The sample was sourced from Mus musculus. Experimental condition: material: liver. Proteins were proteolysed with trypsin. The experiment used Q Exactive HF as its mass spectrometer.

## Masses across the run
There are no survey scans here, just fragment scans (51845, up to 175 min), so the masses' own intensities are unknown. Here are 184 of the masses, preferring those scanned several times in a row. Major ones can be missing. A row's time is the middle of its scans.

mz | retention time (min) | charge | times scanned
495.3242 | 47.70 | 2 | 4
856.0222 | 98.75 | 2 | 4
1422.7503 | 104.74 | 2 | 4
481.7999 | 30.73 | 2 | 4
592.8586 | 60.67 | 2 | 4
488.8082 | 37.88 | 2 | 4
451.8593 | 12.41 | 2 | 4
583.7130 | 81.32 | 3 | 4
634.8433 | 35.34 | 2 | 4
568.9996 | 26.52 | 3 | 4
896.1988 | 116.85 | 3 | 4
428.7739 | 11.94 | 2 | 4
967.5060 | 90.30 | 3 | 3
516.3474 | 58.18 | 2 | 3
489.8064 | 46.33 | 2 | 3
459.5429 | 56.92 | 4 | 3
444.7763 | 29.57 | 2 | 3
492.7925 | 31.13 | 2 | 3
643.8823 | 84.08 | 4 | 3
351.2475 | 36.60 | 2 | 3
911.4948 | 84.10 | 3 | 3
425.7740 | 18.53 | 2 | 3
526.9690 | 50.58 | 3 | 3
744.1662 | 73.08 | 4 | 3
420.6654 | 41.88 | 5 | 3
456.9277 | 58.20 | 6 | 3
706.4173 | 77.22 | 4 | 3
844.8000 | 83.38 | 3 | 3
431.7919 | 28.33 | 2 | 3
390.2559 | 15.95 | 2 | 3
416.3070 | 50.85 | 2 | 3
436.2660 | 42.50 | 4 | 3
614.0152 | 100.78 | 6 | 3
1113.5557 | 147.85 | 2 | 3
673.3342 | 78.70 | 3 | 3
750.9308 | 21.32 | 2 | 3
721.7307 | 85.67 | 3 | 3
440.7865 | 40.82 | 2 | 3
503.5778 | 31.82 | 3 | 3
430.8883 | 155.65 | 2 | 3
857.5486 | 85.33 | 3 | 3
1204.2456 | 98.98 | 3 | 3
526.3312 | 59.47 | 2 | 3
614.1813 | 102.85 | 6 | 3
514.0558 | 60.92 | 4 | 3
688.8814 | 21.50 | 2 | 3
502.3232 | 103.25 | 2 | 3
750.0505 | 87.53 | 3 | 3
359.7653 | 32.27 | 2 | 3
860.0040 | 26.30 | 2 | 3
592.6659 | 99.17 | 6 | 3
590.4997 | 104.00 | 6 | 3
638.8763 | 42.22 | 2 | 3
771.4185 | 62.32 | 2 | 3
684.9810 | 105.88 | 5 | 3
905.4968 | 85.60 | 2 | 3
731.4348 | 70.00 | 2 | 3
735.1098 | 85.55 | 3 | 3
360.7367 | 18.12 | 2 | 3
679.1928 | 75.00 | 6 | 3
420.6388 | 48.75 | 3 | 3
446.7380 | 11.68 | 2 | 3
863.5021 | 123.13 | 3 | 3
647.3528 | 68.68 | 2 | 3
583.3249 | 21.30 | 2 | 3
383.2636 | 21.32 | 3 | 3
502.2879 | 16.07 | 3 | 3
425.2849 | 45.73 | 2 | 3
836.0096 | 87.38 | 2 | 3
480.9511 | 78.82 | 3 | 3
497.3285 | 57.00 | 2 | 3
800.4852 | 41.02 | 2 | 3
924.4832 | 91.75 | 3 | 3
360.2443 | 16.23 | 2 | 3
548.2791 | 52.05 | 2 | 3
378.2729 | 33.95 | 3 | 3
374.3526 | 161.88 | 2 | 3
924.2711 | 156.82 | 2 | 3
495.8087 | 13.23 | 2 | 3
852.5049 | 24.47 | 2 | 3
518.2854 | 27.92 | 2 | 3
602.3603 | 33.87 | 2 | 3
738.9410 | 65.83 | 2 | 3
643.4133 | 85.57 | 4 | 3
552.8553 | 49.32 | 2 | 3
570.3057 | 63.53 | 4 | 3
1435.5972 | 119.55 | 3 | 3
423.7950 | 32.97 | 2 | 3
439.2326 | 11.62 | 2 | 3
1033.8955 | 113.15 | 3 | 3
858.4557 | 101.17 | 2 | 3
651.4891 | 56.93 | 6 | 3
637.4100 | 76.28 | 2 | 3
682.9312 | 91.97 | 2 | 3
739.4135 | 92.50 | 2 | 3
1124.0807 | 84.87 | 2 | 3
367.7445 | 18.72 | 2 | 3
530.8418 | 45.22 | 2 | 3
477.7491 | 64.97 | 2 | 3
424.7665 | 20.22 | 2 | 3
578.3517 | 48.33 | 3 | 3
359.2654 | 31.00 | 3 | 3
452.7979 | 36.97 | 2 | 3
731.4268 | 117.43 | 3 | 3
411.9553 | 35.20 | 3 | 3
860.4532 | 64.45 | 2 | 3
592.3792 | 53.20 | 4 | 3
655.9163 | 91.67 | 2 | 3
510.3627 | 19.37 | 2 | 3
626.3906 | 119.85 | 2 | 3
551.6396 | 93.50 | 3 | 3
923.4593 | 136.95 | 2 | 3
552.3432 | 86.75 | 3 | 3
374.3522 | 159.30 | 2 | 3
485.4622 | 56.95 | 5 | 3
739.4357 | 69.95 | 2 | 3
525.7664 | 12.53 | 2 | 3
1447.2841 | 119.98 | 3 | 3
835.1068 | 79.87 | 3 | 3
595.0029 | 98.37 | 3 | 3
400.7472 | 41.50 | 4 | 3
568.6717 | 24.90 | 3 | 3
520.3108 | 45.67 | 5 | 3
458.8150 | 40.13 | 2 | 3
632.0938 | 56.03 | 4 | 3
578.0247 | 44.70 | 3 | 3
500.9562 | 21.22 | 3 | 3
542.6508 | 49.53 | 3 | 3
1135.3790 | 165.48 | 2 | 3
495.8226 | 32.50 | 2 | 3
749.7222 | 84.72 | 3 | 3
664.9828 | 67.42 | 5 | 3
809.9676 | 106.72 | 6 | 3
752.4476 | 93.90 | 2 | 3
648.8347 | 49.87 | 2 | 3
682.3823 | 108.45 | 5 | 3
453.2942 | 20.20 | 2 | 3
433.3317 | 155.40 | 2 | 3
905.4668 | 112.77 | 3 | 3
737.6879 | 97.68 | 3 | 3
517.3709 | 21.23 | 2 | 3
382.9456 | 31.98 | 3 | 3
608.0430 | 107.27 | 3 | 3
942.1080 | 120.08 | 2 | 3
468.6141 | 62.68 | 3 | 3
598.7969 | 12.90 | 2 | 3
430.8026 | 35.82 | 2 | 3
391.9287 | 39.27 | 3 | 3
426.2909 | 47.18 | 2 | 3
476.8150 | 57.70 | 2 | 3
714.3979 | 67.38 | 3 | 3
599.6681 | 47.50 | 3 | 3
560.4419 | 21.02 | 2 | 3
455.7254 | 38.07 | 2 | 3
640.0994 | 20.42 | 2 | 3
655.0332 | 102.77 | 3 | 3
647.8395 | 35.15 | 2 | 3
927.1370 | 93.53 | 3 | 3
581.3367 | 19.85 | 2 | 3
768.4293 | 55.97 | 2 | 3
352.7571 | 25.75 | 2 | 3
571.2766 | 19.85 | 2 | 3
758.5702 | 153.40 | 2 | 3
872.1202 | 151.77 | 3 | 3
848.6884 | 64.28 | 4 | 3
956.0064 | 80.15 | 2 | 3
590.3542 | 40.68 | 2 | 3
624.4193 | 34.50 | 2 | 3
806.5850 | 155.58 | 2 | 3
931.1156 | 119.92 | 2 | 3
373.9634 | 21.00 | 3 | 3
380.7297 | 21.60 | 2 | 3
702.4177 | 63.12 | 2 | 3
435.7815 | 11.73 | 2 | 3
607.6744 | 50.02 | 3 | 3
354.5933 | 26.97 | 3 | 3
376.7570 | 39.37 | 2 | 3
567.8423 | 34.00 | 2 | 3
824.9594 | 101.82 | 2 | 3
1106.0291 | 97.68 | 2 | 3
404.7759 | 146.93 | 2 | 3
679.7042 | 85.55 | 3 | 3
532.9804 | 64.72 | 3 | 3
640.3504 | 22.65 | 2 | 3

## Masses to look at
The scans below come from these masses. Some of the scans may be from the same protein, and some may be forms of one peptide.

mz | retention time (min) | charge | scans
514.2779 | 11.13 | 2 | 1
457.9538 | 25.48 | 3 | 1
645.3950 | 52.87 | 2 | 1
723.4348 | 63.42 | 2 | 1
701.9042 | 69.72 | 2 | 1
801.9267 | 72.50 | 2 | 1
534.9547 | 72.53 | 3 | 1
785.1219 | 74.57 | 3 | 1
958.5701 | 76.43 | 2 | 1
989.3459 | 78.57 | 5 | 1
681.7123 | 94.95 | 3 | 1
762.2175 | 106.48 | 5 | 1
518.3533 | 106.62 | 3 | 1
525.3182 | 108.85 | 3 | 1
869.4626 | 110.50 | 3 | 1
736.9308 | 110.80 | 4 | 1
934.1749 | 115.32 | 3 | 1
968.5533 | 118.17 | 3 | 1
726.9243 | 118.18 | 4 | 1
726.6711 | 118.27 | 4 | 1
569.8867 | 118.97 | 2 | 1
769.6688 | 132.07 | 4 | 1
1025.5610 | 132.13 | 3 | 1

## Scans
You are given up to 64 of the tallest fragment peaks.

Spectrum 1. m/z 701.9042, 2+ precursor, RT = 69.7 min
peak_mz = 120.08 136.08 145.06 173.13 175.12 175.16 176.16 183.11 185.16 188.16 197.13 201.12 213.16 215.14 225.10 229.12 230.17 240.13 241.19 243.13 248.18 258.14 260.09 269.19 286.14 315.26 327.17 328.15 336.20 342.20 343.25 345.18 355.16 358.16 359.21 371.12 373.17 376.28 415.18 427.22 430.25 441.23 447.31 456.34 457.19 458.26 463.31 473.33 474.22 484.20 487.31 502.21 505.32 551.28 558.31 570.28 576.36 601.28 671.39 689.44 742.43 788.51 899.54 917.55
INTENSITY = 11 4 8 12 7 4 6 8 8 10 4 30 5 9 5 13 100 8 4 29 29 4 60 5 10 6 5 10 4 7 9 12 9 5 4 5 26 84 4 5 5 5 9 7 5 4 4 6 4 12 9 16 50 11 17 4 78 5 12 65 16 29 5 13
Explained peaks:
376.28 → y1
505.32 → y2
576.36 → y3
689.44 → y4
788.51 → y5
917.55 → y6
201.12 → b2
258.14 → b3
373.17 → b4
487.31 → y2-H2O
899.54 → y6-H2O
183.11 → b2-H2O
240.13 → b3-H2O
355.16 → b4-H2O
173.13 → a2
345.18 → a4
145.06 → SG internal
185.16 → VL-CO internal
213.16 → VL internal
215.14 → LE-CO internal
229.12 → DL internal
243.13 → LE internal
260.09 → SGD internal
286.14 → GDL internal
342.20 → LEV internal
358.16 → DLE internal
415.18 → GDLE internal
230.17 → tag ion
Likeliest peptide: ISGDLEVLAEK[TMT6plex] (prob. 99%)

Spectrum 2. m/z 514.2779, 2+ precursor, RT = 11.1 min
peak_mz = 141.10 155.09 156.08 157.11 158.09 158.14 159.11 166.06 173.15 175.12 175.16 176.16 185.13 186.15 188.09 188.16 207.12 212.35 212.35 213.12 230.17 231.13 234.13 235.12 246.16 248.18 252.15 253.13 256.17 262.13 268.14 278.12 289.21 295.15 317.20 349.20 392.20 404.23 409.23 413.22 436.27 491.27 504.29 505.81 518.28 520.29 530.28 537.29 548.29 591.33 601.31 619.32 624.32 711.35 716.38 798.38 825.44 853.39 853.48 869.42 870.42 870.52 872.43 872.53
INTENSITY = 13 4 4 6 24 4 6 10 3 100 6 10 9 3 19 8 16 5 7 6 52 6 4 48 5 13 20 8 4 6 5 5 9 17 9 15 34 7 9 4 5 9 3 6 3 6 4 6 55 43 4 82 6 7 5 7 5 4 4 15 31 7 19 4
Explained peaks:
175.12 → y1
409.23 → y3
537.29 → y5
624.32 → y6
711.35 → y7
317.20 → b1
404.23 → b2
491.27 → b3
548.29 → b4
619.32 → b5
716.38 → b6
157.11 → y1-H2O
158.09 → y1-NH3
295.15 → y2-NH3
392.20 → y3-NH3
530.28 → b4-H2O
601.31 → b5-H2O
289.21 → a1
520.29 → a4
591.33 → a5
207.12 → PH-CO internal
235.12 → PH internal
230.17 → tag ion
Likeliest peptide: [TMT6plex]-SSSGAPHR (prob. 99%)

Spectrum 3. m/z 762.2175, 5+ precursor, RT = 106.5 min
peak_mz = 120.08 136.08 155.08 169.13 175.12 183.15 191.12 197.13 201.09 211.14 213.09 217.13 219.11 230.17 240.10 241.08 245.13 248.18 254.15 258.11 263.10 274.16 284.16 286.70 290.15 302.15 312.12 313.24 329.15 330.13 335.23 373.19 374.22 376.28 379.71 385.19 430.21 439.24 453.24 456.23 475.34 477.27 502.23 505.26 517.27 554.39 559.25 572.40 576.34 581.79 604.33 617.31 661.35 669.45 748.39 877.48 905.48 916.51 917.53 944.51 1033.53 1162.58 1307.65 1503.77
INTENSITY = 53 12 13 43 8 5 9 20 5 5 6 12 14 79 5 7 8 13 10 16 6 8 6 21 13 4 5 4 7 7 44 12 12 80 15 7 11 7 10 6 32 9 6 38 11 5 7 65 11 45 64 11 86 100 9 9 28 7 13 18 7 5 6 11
Explained peaks:
376.28 → y1
475.34 → y2
572.40 → y3
286.70 → y3++
669.45 → y4
335.23 → y4++
374.22 → b2
505.26 → b3
604.33 → b4
661.35 → b5
905.48 → b7
1033.53 → b8
1162.58 → b9
554.39 → y3-H2O
1503.77 → b25-NH3++
477.27 → a3
576.34 → a4
877.48 → a7
155.08 → GP internal
169.13 → PV-CO internal
183.15 → LP-CO internal
191.12 → AF-CO internal
197.13 → PV internal
201.09 → EA internal
211.14 → LP internal
213.09 → DP internal
217.13 → PF-CO internal
219.11 → AF internal
240.10 → QE-H2O internal
245.13 → PF internal
254.15 → VGP internal
258.11 → QE internal
284.16 → PVS internal
290.15 → AAF internal
302.15 → GPF internal
329.15 → QEA internal
373.19 → PFQ internal
385.19 → MVGP internal
430.21 → GPFQ internal
502.23 → PFQE internal
120.08 → F immonium
230.17 → tag ion
Likeliest peptide: [TMT6plex]-GSMVGPFQEAAFALPVSGMDK[TMT6plex]PVFTDPPVK[TMT6plex] (prob. 90%)

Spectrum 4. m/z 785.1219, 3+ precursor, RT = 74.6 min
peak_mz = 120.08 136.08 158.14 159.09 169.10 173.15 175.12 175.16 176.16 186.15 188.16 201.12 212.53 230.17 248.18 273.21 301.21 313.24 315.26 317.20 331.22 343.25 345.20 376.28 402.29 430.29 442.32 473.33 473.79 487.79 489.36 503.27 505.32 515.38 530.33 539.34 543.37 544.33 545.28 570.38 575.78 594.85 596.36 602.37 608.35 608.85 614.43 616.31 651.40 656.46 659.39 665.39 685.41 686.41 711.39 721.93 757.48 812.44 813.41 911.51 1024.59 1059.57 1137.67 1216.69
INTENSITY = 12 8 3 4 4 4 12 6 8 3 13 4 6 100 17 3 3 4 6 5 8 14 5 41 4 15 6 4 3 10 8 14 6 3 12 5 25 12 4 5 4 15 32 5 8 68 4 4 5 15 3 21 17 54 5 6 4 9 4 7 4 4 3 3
Explained peaks:
376.28 → y1
539.34 → y2
596.36 → y3
711.39 → y4
812.44 → y5
911.51 → y6
1024.59 → y7
1137.67 → y8
317.20 → b1
503.27 → b3
487.79 → b5++
544.33 → b6++
1216.69 → b7
608.85 → b7++
665.39 → b8++
721.93 → b9++
136.08 → Y immonium
230.17 → tag ion
Likeliest peptide: [TMT6plex]-SADK[TMT6plex]NLEIIVTN[Deamidated]GYK[TMT6plex] (prob. 99%)

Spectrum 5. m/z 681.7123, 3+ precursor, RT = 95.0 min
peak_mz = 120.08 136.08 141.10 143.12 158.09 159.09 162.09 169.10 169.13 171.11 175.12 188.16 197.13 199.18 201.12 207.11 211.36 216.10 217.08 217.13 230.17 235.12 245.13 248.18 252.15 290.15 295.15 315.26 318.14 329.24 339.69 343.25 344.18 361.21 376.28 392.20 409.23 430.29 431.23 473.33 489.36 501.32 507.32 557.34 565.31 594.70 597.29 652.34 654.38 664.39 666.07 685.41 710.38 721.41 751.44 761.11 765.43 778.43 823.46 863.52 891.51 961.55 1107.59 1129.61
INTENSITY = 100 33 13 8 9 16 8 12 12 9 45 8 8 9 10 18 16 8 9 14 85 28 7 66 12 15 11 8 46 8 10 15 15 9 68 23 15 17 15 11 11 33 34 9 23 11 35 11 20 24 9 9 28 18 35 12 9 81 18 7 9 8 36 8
Explained peaks:
175.12 → y1
409.23 → y3
597.29 → y5
710.38 → y6
823.46 → y7
343.25 → b1
430.29 → b2
501.32 → b3
664.39 → b4
721.41 → b5
778.43 → b6
891.51 → b7
1107.59 → b9
158.09 → y1-NH3
295.15 → y2-NH3
392.20 → y3-NH3
315.26 → a1
473.33 → a3
863.52 → a7
136.08 → Y immonium
230.17 → tag ion
Likeliest peptide: [TMT6plex]-LSAYGGITDIIIGMPHR (prob. 99%)

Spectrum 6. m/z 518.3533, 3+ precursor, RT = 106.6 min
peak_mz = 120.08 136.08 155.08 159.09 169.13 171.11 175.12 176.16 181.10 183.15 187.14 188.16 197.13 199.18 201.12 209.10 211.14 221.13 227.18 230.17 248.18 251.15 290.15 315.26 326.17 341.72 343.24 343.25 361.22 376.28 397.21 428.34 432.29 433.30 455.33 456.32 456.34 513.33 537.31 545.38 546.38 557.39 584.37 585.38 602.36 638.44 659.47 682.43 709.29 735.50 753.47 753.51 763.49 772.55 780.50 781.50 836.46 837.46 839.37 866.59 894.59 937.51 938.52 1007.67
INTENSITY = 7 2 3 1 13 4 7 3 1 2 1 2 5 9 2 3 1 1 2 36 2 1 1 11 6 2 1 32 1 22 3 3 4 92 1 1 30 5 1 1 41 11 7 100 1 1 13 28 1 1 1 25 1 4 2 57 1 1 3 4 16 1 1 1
Explained peaks:
376.28 → y1
433.30 → y2
546.38 → y3
659.47 → y4
772.55 → y5
343.25 → b1
456.34 → b2
585.38 → b3
682.43 → b4
781.50 → b5
894.59 → b6
1007.67 → b7
763.49 → b5-H2O
315.26 → a1
428.34 → a2
557.39 → a3
753.51 → a5
866.59 → a6
169.13 → PV-CO internal
171.11 → LG internal
197.13 → PV internal
199.18 → LL-CO internal
227.18 → LL internal
326.17 → EPV internal
230.17 → tag ion
Likeliest peptide: [TMT6plex]-LLEPVLLLGK[TMT6plex] (prob. 99%)

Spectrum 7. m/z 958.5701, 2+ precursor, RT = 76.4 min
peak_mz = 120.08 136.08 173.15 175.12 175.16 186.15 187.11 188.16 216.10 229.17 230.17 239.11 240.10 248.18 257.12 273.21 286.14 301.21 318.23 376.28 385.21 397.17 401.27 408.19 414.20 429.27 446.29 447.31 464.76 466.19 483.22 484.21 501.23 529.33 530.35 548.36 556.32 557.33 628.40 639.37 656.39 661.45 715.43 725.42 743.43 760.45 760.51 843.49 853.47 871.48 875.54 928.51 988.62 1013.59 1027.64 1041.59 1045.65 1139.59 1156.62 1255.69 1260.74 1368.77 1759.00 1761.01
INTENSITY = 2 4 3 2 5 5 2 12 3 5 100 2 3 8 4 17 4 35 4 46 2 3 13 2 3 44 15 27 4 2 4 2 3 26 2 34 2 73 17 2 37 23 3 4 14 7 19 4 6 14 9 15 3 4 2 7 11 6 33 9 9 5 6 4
Explained peaks:
376.28 → y1
447.31 → y2
548.36 → y3
661.45 → y4
760.51 → y5
875.54 → y6
988.62 → y7
1045.65 → y8
1260.74 → y10
301.21 → b1
429.27 → b2
557.33 → b3
656.39 → b4
743.43 → b5
871.48 → b6
928.51 → b7
1041.59 → b8
1156.62 → b9
1255.69 → b10
1368.77 → b11
530.35 → y3-H2O
1027.64 → y8-H2O
639.37 → b4-NH3
725.42 → b5-H2O
853.47 → b6-H2O
1139.59 → b9-NH3
273.21 → a1
401.27 → a2
529.33 → a3
628.40 → a4
715.43 → a5
843.49 → a6
1013.59 → a8
187.11 → VS internal
216.10 → SQ internal
257.12 → QQ internal
286.14 → GLD internal
385.21 → GLDV internal
414.20 → QGLD internal
230.17 → tag ion
Likeliest peptide: [TMT6plex]-AQQVSQGLDVLTAK[TMT6plex] (prob. 90%)

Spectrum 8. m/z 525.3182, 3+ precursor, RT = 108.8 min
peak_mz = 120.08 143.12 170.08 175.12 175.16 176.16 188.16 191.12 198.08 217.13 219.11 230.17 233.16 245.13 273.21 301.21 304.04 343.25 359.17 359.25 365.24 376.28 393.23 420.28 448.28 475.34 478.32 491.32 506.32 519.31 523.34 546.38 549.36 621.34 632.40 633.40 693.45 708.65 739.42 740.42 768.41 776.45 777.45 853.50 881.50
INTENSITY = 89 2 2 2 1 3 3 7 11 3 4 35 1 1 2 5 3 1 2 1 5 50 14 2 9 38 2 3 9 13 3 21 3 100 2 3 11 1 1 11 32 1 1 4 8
Explained peaks:
376.28 → y1
475.34 → y2
546.38 → y3
693.45 → y4
393.23 → b1
506.32 → b2
621.34 → b3
768.41 → b4
881.50 → b5
359.25 → y1-NH3
365.24 → a1
478.32 → a2
740.42 → a4
853.50 → a5
519.31 → precursor-H2O+++
191.12 → FA-CO internal
219.11 → FA internal
120.08 → F immonium
230.17 → tag ion
Likeliest peptide: [TMT6plex]-YLDFIFAVK[TMT6plex] (prob. 99%)

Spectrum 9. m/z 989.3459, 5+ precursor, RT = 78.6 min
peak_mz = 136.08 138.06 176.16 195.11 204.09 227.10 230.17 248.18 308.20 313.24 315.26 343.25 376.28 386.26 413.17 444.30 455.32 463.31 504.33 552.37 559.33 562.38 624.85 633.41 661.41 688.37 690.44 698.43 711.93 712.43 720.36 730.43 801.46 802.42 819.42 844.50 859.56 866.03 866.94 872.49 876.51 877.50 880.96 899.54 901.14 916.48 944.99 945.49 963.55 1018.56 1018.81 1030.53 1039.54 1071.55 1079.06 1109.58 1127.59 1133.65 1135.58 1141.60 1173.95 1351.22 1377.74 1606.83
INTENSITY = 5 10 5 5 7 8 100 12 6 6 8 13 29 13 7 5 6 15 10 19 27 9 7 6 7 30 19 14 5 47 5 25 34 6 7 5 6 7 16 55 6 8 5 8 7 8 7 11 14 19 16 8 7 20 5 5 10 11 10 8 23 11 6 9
Explained peaks:
376.28 → y1
504.33 → y2
730.43 → y4
877.50 → y5
1135.58 → y7
1030.53 → y13++
1079.06 → y14++
1127.59 → y15++
1351.22 → y19++
901.14 → y19+++
1606.83 → y24++
1071.55 → y24+++
1141.60 → y26+++
1173.95 → y27+++
343.25 → b1
444.30 → b2
559.33 → b3
688.37 → b4
801.46 → b5
872.49 → b6
712.43 → b9++
866.03 → b12++
315.26 → a1
844.50 → a6
195.11 → PP internal
227.10 → PE internal
308.20 → PPL internal
413.17 → PEGE internal
455.32 → PK[TMT6plex] internal
552.37 → PPK[TMT6plex] internal
859.56 → PPK[TMT6plex]PPL internal
230.17 → tag ion
Likeliest peptide: [TMT6plex]-LTDELAPPK[TMT6plex]PPLPEGEVPPPRPPPPEEK[TMT6plex]DEEFPEQK[TMT6plex] (prob. 99%)

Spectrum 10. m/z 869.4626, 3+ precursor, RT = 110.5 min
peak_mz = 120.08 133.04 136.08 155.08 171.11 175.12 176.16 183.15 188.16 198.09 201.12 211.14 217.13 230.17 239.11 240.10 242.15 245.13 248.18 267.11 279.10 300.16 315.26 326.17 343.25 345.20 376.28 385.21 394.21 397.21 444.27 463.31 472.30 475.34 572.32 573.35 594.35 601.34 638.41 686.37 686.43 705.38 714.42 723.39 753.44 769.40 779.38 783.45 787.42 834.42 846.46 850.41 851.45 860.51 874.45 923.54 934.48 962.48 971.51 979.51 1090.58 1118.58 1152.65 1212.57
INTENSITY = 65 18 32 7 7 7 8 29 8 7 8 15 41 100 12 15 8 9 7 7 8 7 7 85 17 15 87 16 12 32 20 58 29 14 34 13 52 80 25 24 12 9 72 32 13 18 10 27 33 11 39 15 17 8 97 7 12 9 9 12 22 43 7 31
Explained peaks:
376.28 → y1
463.31 → y2
594.35 → y3
723.39 → y4
851.45 → y5
979.51 → y6
343.25 → b1
472.30 → b2
601.34 → b3
714.42 → b4
874.45 → b5
971.51 → b6
1118.58 → b7
705.38 → y4-H2O
834.42 → y5-NH3
962.48 → y6-NH3
315.26 → a1
573.35 → a3
686.43 → a4
846.46 → a5
1090.58 → a7
183.15 → PL-CO internal
211.14 → PL internal
217.13 → PF-CO internal
242.15 → LQ internal
245.13 → PF internal
300.16 → LDA internal
326.17 → PLD internal
397.21 → PLDA internal
120.08 → F immonium
133.04 → C(cam) immonium
230.17 → tag ion
Likeliest peptide: [TMT6plex]-LEELC[Carbamidomethyl]PFPLDALQQEMSK[TMT6plex] (prob. 99%)

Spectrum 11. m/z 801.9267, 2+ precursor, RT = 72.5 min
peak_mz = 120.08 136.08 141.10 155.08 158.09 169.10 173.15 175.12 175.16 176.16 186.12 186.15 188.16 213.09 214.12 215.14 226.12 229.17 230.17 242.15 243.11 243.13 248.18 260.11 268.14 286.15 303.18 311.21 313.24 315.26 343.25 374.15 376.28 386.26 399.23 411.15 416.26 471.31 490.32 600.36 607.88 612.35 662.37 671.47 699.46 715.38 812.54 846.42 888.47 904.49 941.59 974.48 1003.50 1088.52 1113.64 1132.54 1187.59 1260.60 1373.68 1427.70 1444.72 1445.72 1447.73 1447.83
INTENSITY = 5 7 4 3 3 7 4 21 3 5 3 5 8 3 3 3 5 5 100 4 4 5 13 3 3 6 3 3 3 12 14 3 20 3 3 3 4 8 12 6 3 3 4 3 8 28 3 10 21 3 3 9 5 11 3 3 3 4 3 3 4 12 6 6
Explained peaks:
175.12 → y1
303.18 → y2
416.26 → y3
888.47 → y7
1003.50 → y8
1132.54 → y9
1260.60 → y10
343.25 → b1
471.31 → b2
600.36 → b3
715.38 → b4
846.42 → b5
974.48 → b6
1088.52 → b7
1187.59 → b8
158.09 → y1-NH3
286.15 → y2-NH3
399.23 → y3-NH3
612.35 → y5-NH3
315.26 → a1
374.15 → MQN internal
230.17 → tag ion
Likeliest peptide: [TMT6plex]-LQEDMQNVLQR (prob. 99%)

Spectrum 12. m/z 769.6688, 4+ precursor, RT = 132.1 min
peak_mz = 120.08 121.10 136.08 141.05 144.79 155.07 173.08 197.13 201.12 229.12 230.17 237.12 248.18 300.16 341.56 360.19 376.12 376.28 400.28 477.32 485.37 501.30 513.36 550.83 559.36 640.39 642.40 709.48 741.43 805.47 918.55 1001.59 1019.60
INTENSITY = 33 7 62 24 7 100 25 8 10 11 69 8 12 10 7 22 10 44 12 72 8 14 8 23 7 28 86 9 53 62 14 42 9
Explained peaks:
376.28 → y1
477.32 → y2
640.39 → y3
741.43 → y4
400.28 → b2
513.36 → b3
642.40 → b4
805.47 → b5
918.55 → b6
1019.60 → b7
1001.59 → b7-H2O
485.37 → a3
201.12 → TV internal
229.12 → EV internal
300.16 → VAE internal
376.12 → MED internal
136.08 → Y immonium
230.17 → tag ion
Likeliest peptide: [TMT6plex]-GILEYLTVAEVVETMEDLVTYTK[TMT6plex] at M+1 (prob. 90%)

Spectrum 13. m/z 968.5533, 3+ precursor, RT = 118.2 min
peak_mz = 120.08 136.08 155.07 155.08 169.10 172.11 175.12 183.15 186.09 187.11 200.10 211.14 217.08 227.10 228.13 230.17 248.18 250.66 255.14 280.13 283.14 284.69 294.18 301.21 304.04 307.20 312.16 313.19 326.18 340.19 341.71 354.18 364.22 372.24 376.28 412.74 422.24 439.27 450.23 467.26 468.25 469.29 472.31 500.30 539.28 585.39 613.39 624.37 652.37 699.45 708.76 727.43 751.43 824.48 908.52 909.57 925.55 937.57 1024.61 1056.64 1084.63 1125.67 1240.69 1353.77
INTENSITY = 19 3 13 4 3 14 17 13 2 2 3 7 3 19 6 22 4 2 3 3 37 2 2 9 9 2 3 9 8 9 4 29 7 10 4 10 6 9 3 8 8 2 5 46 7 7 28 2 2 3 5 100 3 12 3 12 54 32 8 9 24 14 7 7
Explained peaks:
175.12 → y1
699.45 → y6
925.55 → y8
1024.61 → y9
1125.67 → y10
1240.69 → y11
1353.77 → y12
301.21 → b1
372.24 → b2
500.30 → b3
613.39 → b4
727.43 → b5
824.48 → b6
937.57 → b7
1084.63 → b8
908.52 → y8-NH3
472.31 → a3
585.39 → a4
909.57 → a7
1056.64 → a8
155.08 → PG internal
172.11 → AQ-CO internal
183.15 → PL-CO internal
186.09 → GQ internal
200.10 → AQ internal
211.14 → PL internal
217.08 → DT internal
227.10 → PE internal
228.13 → IN internal
283.14 → PGQ internal
313.19 → AQI internal
340.19 → PEI internal
354.18 → PGQA internal
467.26 → PGQAL internal
468.25 → PEIQ internal
539.28 → PEIQA internal
652.37 → PEIQAL internal
120.08 → F immonium
230.17 → tag ion
Likeliest peptide: [TMT6plex]-AAQINPLFPGQALLDTVPEIQALVR (prob. 99%)

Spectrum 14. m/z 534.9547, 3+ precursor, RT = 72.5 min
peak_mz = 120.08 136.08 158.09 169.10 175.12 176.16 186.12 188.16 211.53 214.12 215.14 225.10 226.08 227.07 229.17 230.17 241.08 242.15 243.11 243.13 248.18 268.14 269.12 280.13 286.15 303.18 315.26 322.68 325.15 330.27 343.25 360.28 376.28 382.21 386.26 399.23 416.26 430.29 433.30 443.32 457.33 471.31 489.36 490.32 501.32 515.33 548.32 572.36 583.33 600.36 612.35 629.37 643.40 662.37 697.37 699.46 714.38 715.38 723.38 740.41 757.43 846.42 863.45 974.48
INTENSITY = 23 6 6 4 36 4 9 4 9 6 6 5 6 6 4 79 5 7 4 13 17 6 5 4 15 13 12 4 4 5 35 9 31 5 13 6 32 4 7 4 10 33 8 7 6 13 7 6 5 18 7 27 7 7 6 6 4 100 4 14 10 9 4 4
The same neutral mass as scan 11, at another charge and at about the same time. Recurring here: that scan's b2, b3, b4, b5, b6, y1, y2 and y3.
Explained peaks:
175.12 → y1
303.18 → y2
416.26 → y3
515.33 → y4
629.37 → y5
757.43 → y6
343.25 → b1
471.31 → b2
600.36 → b3
715.38 → b4
846.42 → b5
974.48 → b6
158.09 → y1-NH3
286.15 → y2-NH3
399.23 → y3-NH3
612.35 → y5-NH3
740.41 → y6-NH3
583.33 → b3-NH3
697.37 → b4-H2O
315.26 → a1
443.32 → a2
572.36 → a3
186.12 → NV-CO internal
214.12 → NV internal
242.15 → LQ internal
243.11 → QN internal
230.17 → tag ion
Likeliest peptide: [TMT6plex]-LQEDMQNVLQR (prob. 99%)

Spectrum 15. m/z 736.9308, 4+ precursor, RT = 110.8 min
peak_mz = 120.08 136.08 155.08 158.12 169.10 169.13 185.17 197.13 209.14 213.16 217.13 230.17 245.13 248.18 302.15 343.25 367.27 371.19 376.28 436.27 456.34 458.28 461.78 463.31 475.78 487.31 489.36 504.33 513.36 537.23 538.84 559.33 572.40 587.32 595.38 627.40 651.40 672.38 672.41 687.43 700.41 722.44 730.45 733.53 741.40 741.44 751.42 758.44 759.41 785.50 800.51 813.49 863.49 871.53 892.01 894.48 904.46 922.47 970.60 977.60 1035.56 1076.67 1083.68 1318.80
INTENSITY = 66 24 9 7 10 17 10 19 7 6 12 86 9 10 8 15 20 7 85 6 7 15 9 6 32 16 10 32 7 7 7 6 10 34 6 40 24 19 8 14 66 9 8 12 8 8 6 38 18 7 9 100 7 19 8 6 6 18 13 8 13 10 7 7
Explained peaks:
376.28 → y1
733.53 → y2
367.27 → y2++
977.60 → y4
1076.67 → y5
538.84 → y5++
595.38 → y6++
1318.80 → y7
741.44 → y8++
863.49 → y10++
892.01 → y11++
458.28 → b2
587.32 → b3
700.41 → b4
813.49 → b5
475.78 → b6++
559.33 → a3
672.41 → a4
785.50 → a5
155.08 → GP internal
185.17 → VI-CO internal
213.16 → VI internal
217.13 → PF-CO internal
245.13 → PF internal
302.15 → GPF internal
537.23 → PFYE internal
120.08 → F immonium
136.08 → Y immonium
230.17 → tag ion
Likeliest peptide: [TMT6plex]-VEELLHVIGPFYEIVEDK[TMT6plex]K[TMT6plex] (prob. 99%)
Likely co-fragmented peptide: [TMT6plex]-LLGNMIVIVLGHHLGK[TMT6plex]DFTPAAQAAFQK[TMT6plex], charge 5, m/z 736.23; its peaks: b2 456.34, y2 504.33, b3 513.36, b4 627.40, y3 651.40, y4 722.44, b5 758.44, b6 871.53, b7 970.60, b8 1083.68

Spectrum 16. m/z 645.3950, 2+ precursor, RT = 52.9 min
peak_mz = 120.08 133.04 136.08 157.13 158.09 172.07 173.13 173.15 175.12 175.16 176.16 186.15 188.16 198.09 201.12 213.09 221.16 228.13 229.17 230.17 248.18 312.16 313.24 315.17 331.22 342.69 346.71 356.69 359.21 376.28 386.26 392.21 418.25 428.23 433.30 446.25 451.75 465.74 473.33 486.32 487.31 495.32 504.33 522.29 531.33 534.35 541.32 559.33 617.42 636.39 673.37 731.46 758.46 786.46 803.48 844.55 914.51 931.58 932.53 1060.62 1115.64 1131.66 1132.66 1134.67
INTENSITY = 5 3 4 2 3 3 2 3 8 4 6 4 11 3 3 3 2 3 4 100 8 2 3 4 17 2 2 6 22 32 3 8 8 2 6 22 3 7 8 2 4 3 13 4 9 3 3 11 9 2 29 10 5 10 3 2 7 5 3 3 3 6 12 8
Explained peaks:
376.28 → y1
504.33 → y2
617.42 → y3
731.46 → y4
844.55 → y5
931.58 → y6
359.21 → b1
446.25 → b2
559.33 → b3
673.37 → b4
786.46 → b5
914.51 → b6
486.32 → y2-H2O
487.31 → y2-NH3
428.23 → b2-H2O
541.32 → b3-H2O
331.22 → a1
418.25 → a2
531.33 → a3
758.46 → a5
636.39 → precursor-H2O++
173.13 → SI-CO internal
201.12 → SI internal
228.13 → IN internal
315.17 → SIN internal
230.17 → tag ion
Likeliest peptide: [TMT6plex]-ESINLQK[TMT6plex] (prob. 85%); another sequence or form (prob. 15%)

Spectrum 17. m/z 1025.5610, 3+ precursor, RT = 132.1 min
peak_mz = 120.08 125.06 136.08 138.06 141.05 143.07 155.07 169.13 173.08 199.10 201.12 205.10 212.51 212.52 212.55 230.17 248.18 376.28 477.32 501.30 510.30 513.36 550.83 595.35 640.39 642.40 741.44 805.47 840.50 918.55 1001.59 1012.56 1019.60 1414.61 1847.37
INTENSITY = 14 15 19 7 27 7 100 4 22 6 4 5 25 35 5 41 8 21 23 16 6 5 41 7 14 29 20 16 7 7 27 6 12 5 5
Explained peaks:
376.28 → y1
477.32 → y2
640.39 → y3
741.44 → y4
840.50 → y5
513.36 → b3
642.40 → b4
805.47 → b5
918.55 → b6
1019.60 → b7
1001.59 → b7-H2O
136.08 → Y immonium
230.17 → tag ion
Likeliest peptide: [TMT6plex]-GILEYLTVAEVVETMEDLVTYTK[TMT6plex] (prob. 90%)

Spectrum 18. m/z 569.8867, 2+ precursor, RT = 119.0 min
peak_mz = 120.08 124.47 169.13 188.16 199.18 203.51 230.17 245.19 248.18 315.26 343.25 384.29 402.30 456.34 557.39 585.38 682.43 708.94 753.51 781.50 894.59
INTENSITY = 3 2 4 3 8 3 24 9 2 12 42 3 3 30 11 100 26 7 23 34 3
Against scan 6, the neutral mass is about 414.28 Da lighter. The peaks in common include scan 6's b1, b2, b3, b4, b5 and b6. Shifted by that mass: that scan's y4 to 245.19 (y2 here).
Explained peaks:
245.19 → y2
343.25 → b1
456.34 → b2
585.38 → b3
682.43 → b4
781.50 → b5
894.59 → b6
315.26 → a1
557.39 → a3
753.51 → a5
230.17 → tag ion
Likeliest peptide: [TMT6plex]-LLEPVLLL (prob. 99%)

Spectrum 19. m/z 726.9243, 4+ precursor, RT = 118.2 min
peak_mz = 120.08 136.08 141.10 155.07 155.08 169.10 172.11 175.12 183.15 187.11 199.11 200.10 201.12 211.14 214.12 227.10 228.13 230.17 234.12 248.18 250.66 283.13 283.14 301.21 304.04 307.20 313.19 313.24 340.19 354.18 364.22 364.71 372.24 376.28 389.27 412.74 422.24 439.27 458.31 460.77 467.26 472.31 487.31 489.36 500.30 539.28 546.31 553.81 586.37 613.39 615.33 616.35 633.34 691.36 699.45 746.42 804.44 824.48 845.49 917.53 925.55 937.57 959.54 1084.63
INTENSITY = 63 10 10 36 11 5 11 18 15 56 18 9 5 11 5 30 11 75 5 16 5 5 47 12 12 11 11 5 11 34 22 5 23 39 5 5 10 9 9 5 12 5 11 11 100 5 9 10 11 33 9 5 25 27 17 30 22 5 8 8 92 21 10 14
Explained peaks:
175.12 → y1
458.31 → y4
586.37 → y5
699.45 → y6
925.55 → y8
301.21 → b1
372.24 → b2
500.30 → b3
613.39 → b4
824.48 → b6
937.57 → b7
1084.63 → b8
472.31 → a3
283.14 → PGQ internal
313.19 → AQI internal
340.19 → PEI internal
354.18 → PGQA internal
467.26 → PGQAL internal
539.28 → PEIQA internal
120.08 → F immonium
230.17 → tag ion
Likeliest peptide: [TMT6plex]-AAQINPLFPGQALLDTVPEIQALVR at M+1 (prob. 98%)

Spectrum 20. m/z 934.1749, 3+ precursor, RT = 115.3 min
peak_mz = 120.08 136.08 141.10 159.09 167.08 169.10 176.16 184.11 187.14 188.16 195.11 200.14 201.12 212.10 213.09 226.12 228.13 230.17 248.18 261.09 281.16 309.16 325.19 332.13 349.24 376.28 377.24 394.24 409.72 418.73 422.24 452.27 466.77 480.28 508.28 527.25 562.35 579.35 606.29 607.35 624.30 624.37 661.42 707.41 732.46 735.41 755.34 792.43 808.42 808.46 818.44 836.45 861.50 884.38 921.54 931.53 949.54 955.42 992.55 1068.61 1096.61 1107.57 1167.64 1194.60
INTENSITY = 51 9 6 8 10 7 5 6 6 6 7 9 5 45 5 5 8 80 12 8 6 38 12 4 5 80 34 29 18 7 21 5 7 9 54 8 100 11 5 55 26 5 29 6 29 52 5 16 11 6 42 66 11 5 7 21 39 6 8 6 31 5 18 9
Explained peaks:
735.41 → y5
836.45 → y6
418.73 → y6++
949.54 → y7
818.44 → y6-H2O
409.72 → y6-H2O++
931.53 → y7-H2O
Likeliest peptide: [TMT6plex]-SSK[TMT6plex]SSDLTSDLGN[Deamidated]VLTSSNAK[TMT6plex] at M+1 (prob. 50%); [TMT6plex]-SSK[TMT6plex]SSDLTSDLGNVLTSSNAK[TMT6plex] at M+2 (prob. 10%); another sequence or form (prob. 40%)
A deamidated peptide is hard to tell from a heavier isotope of the unmodified one.

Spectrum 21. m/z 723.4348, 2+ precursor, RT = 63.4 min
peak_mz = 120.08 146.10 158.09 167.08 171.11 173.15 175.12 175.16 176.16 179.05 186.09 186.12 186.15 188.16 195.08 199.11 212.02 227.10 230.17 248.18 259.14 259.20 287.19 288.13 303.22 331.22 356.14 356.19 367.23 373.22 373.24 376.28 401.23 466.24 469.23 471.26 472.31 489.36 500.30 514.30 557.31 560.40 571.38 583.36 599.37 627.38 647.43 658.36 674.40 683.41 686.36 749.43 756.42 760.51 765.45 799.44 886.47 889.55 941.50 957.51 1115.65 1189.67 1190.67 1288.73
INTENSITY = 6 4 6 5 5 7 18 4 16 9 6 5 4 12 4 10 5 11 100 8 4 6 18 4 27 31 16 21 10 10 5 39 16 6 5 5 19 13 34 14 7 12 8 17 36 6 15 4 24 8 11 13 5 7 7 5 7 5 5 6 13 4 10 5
Explained peaks:
376.28 → y1
489.36 → y2
560.40 → y3
647.43 → y4
760.51 → y5
889.55 → y6
1115.65 → y8
331.22 → b1
557.31 → b3
686.36 → b4
799.44 → b5
886.47 → b6
957.51 → b7
303.22 → a1
658.36 → a4
356.14 → PEE internal
469.23 → PEEL internal
230.17 → tag ion
Likeliest peptide: [TMT6plex]-TPEELSAIK[TMT6plex] (prob. 99%)

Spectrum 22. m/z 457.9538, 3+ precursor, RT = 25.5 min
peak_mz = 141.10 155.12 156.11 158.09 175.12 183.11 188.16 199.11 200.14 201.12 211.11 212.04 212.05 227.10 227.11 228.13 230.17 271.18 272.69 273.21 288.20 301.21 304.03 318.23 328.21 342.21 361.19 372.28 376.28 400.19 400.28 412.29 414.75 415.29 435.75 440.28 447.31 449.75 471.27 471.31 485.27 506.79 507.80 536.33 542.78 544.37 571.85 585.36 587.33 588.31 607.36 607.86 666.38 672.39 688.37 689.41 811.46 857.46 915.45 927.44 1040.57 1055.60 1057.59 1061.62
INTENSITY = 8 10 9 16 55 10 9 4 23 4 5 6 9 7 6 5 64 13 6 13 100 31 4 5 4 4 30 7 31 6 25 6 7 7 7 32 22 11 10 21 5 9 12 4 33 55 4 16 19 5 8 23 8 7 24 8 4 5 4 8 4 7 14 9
Explained peaks:
376.28 → y1
447.31 → y2
544.37 → y3
272.69 → y3++
536.33 → y8++
301.21 → b1
400.28 → b2
471.31 → b3
585.36 → b4
672.39 → b5
414.75 → b6++
811.46 → b6-NH3
273.21 → a1
372.28 → a2
230.17 → tag ion
Likeliest peptide: [TMT6plex]-AVANSRPAK[TMT6plex] (prob. 99%)

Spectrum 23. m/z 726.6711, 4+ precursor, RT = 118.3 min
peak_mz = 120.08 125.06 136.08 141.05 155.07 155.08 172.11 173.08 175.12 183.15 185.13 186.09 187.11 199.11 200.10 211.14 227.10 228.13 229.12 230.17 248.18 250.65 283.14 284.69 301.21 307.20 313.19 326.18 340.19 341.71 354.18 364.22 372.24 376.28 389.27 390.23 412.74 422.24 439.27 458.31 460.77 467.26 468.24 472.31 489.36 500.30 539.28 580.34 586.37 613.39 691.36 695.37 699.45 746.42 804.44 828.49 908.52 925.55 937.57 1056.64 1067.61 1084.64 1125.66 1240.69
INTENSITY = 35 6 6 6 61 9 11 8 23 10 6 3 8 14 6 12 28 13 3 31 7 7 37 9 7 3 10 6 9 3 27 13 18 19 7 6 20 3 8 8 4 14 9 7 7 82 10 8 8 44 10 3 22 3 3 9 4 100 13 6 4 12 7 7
The same neutral mass as scan 13, in a different charge state and at about the same time. Recurring here: scan 13's b4, b7, b8, y1, y6, y8, y10 and y11.
Explained peaks:
175.12 → y1
458.31 → y4
586.37 → y5
699.45 → y6
828.49 → y7
925.55 → y8
1125.66 → y10
1240.69 → y11
301.21 → b1
372.24 → b2
500.30 → b3
613.39 → b4
937.57 → b7
1084.64 → b8
908.52 → y8-NH3
1067.61 → b8-NH3
472.31 → a3
1056.64 → a8
155.08 → PG internal
172.11 → AQ-CO internal
183.15 → PL-CO internal
185.13 → AL internal
186.09 → GQ internal
199.11 → PE-CO internal
200.10 → AQ internal
211.14 → PL internal
227.10 → PE internal
228.13 → IN internal
229.12 → LD internal
283.14 → PGQ internal
313.19 → AQI internal
340.19 → PEI internal
354.18 → PGQA internal
467.26 → PGQAL internal
468.24 → PEIQ internal
539.28 → PEIQA internal
580.34 → PGQALL internal
120.08 → F immonium
230.17 → tag ion
Likeliest peptide: [TMT6plex]-AAQINPLFPGQALLDTVPEIQALVR (prob. 99%)

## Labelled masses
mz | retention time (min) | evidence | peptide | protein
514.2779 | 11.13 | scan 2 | [TMT6plex]-SSSGAPHR | Acbd5
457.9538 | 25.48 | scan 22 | [TMT6plex]-AVANSRPAK[TMT6plex] | Vcl
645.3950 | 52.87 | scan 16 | [TMT6plex]-ESINLQK[TMT6plex] | -
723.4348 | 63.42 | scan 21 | [TMT6plex]-TPEELSAIK[TMT6plex] | Anxa5
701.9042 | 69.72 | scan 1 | ISGDLEVLAEK[TMT6plex] | Anp32a (or a close relative)
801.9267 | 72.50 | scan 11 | [TMT6plex]-LQEDMQNVLQR | Acbd5
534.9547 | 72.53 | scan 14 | [TMT6plex]-LQEDMQNVLQR | Acbd5
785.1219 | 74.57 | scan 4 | [TMT6plex]-SADK[TMT6plex]NLEIIVTN[Deamidated]GYK[TMT6plex] | Acbd5
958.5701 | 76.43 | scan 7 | [TMT6plex]-AQQVSQGLDVLTAK[TMT6plex] | Vcl
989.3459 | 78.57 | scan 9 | [TMT6plex]-LTDELAPPK[TMT6plex]PPLPEGEVPPPRPPPPEEK[TMT6plex]DEEFPEQK[TMT6plex] | Vcl
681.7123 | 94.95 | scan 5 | [TMT6plex]-LSAYGGITDIIIGMPHR | Dhtkd1
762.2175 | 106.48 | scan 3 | [TMT6plex]-GSMVGPFQEAAFALPVSGMDK[TMT6plex]PVFTDPPVK[TMT6plex] | Pin4
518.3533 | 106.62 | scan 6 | [TMT6plex]-LLEPVLLLGK[TMT6plex] | Rps16
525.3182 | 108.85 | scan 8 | [TMT6plex]-YLDFIFAVK[TMT6plex] | Lamp2
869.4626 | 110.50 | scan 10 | [TMT6plex]-LEELC[Carbamidomethyl]PFPLDALQQEMSK[TMT6plex] | Dhtkd1
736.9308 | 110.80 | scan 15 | [TMT6plex]-VEELLHVIGPFYEIVEDK[TMT6plex]K[TMT6plex] | Acbd5
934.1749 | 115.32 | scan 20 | [TMT6plex]-SSK[TMT6plex]SSDLTSDLGN[Deamidated]VLTSSNAK[TMT6plex] at M+1 (uncertain) | Acbd5, if the peptide is right
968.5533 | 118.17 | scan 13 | [TMT6plex]-AAQINPLFPGQALLDTVPEIQALVR | Dhtkd1
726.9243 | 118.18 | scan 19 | [TMT6plex]-AAQINPLFPGQALLDTVPEIQALVR at M+1 | Dhtkd1
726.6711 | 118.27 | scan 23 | [TMT6plex]-AAQINPLFPGQALLDTVPEIQALVR | Dhtkd1
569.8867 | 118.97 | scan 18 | [TMT6plex]-LLEPVLLL | Rps16
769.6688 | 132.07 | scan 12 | [TMT6plex]-GILEYLTVAEVVETMEDLVTYTK[TMT6plex] at M+1 | Vcl
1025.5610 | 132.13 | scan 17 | [TMT6plex]-GILEYLTVAEVVETMEDLVTYTK[TMT6plex] | Vcl

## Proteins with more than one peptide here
- Scans 2, 4, 11, 14 and 15: 4 peptides of Acyl-CoA-binding domain-containing protein 5 (Acbd5, Q5XG73). These scans cover residues 137-155, 217-231, 363-370 and 433-443 of its 508 residues. Scan 20 may belong here too.
- Scans 5, 10, 13, 19 and 23: 3 peptides of 2-oxoadipate dehydrogenase complex component E1 (Dhtkd1, A2ATU0). These scans cover residues 71-95, 209-225 and 836-853 of its 921 residues.
- Scans 6 and 18: 2 peptides of Small ribosomal subunit protein uS9 (Rps16, P14131). These scans cover residues 51-60 of its 146 residues.
- Scans 7, 9, 12, 17 and 22: 4 peptides of Vinculin (Vcl, Q64727). These scans cover residues 140-162, 353-366, 480-488 and 854-889 of its 1066 residues.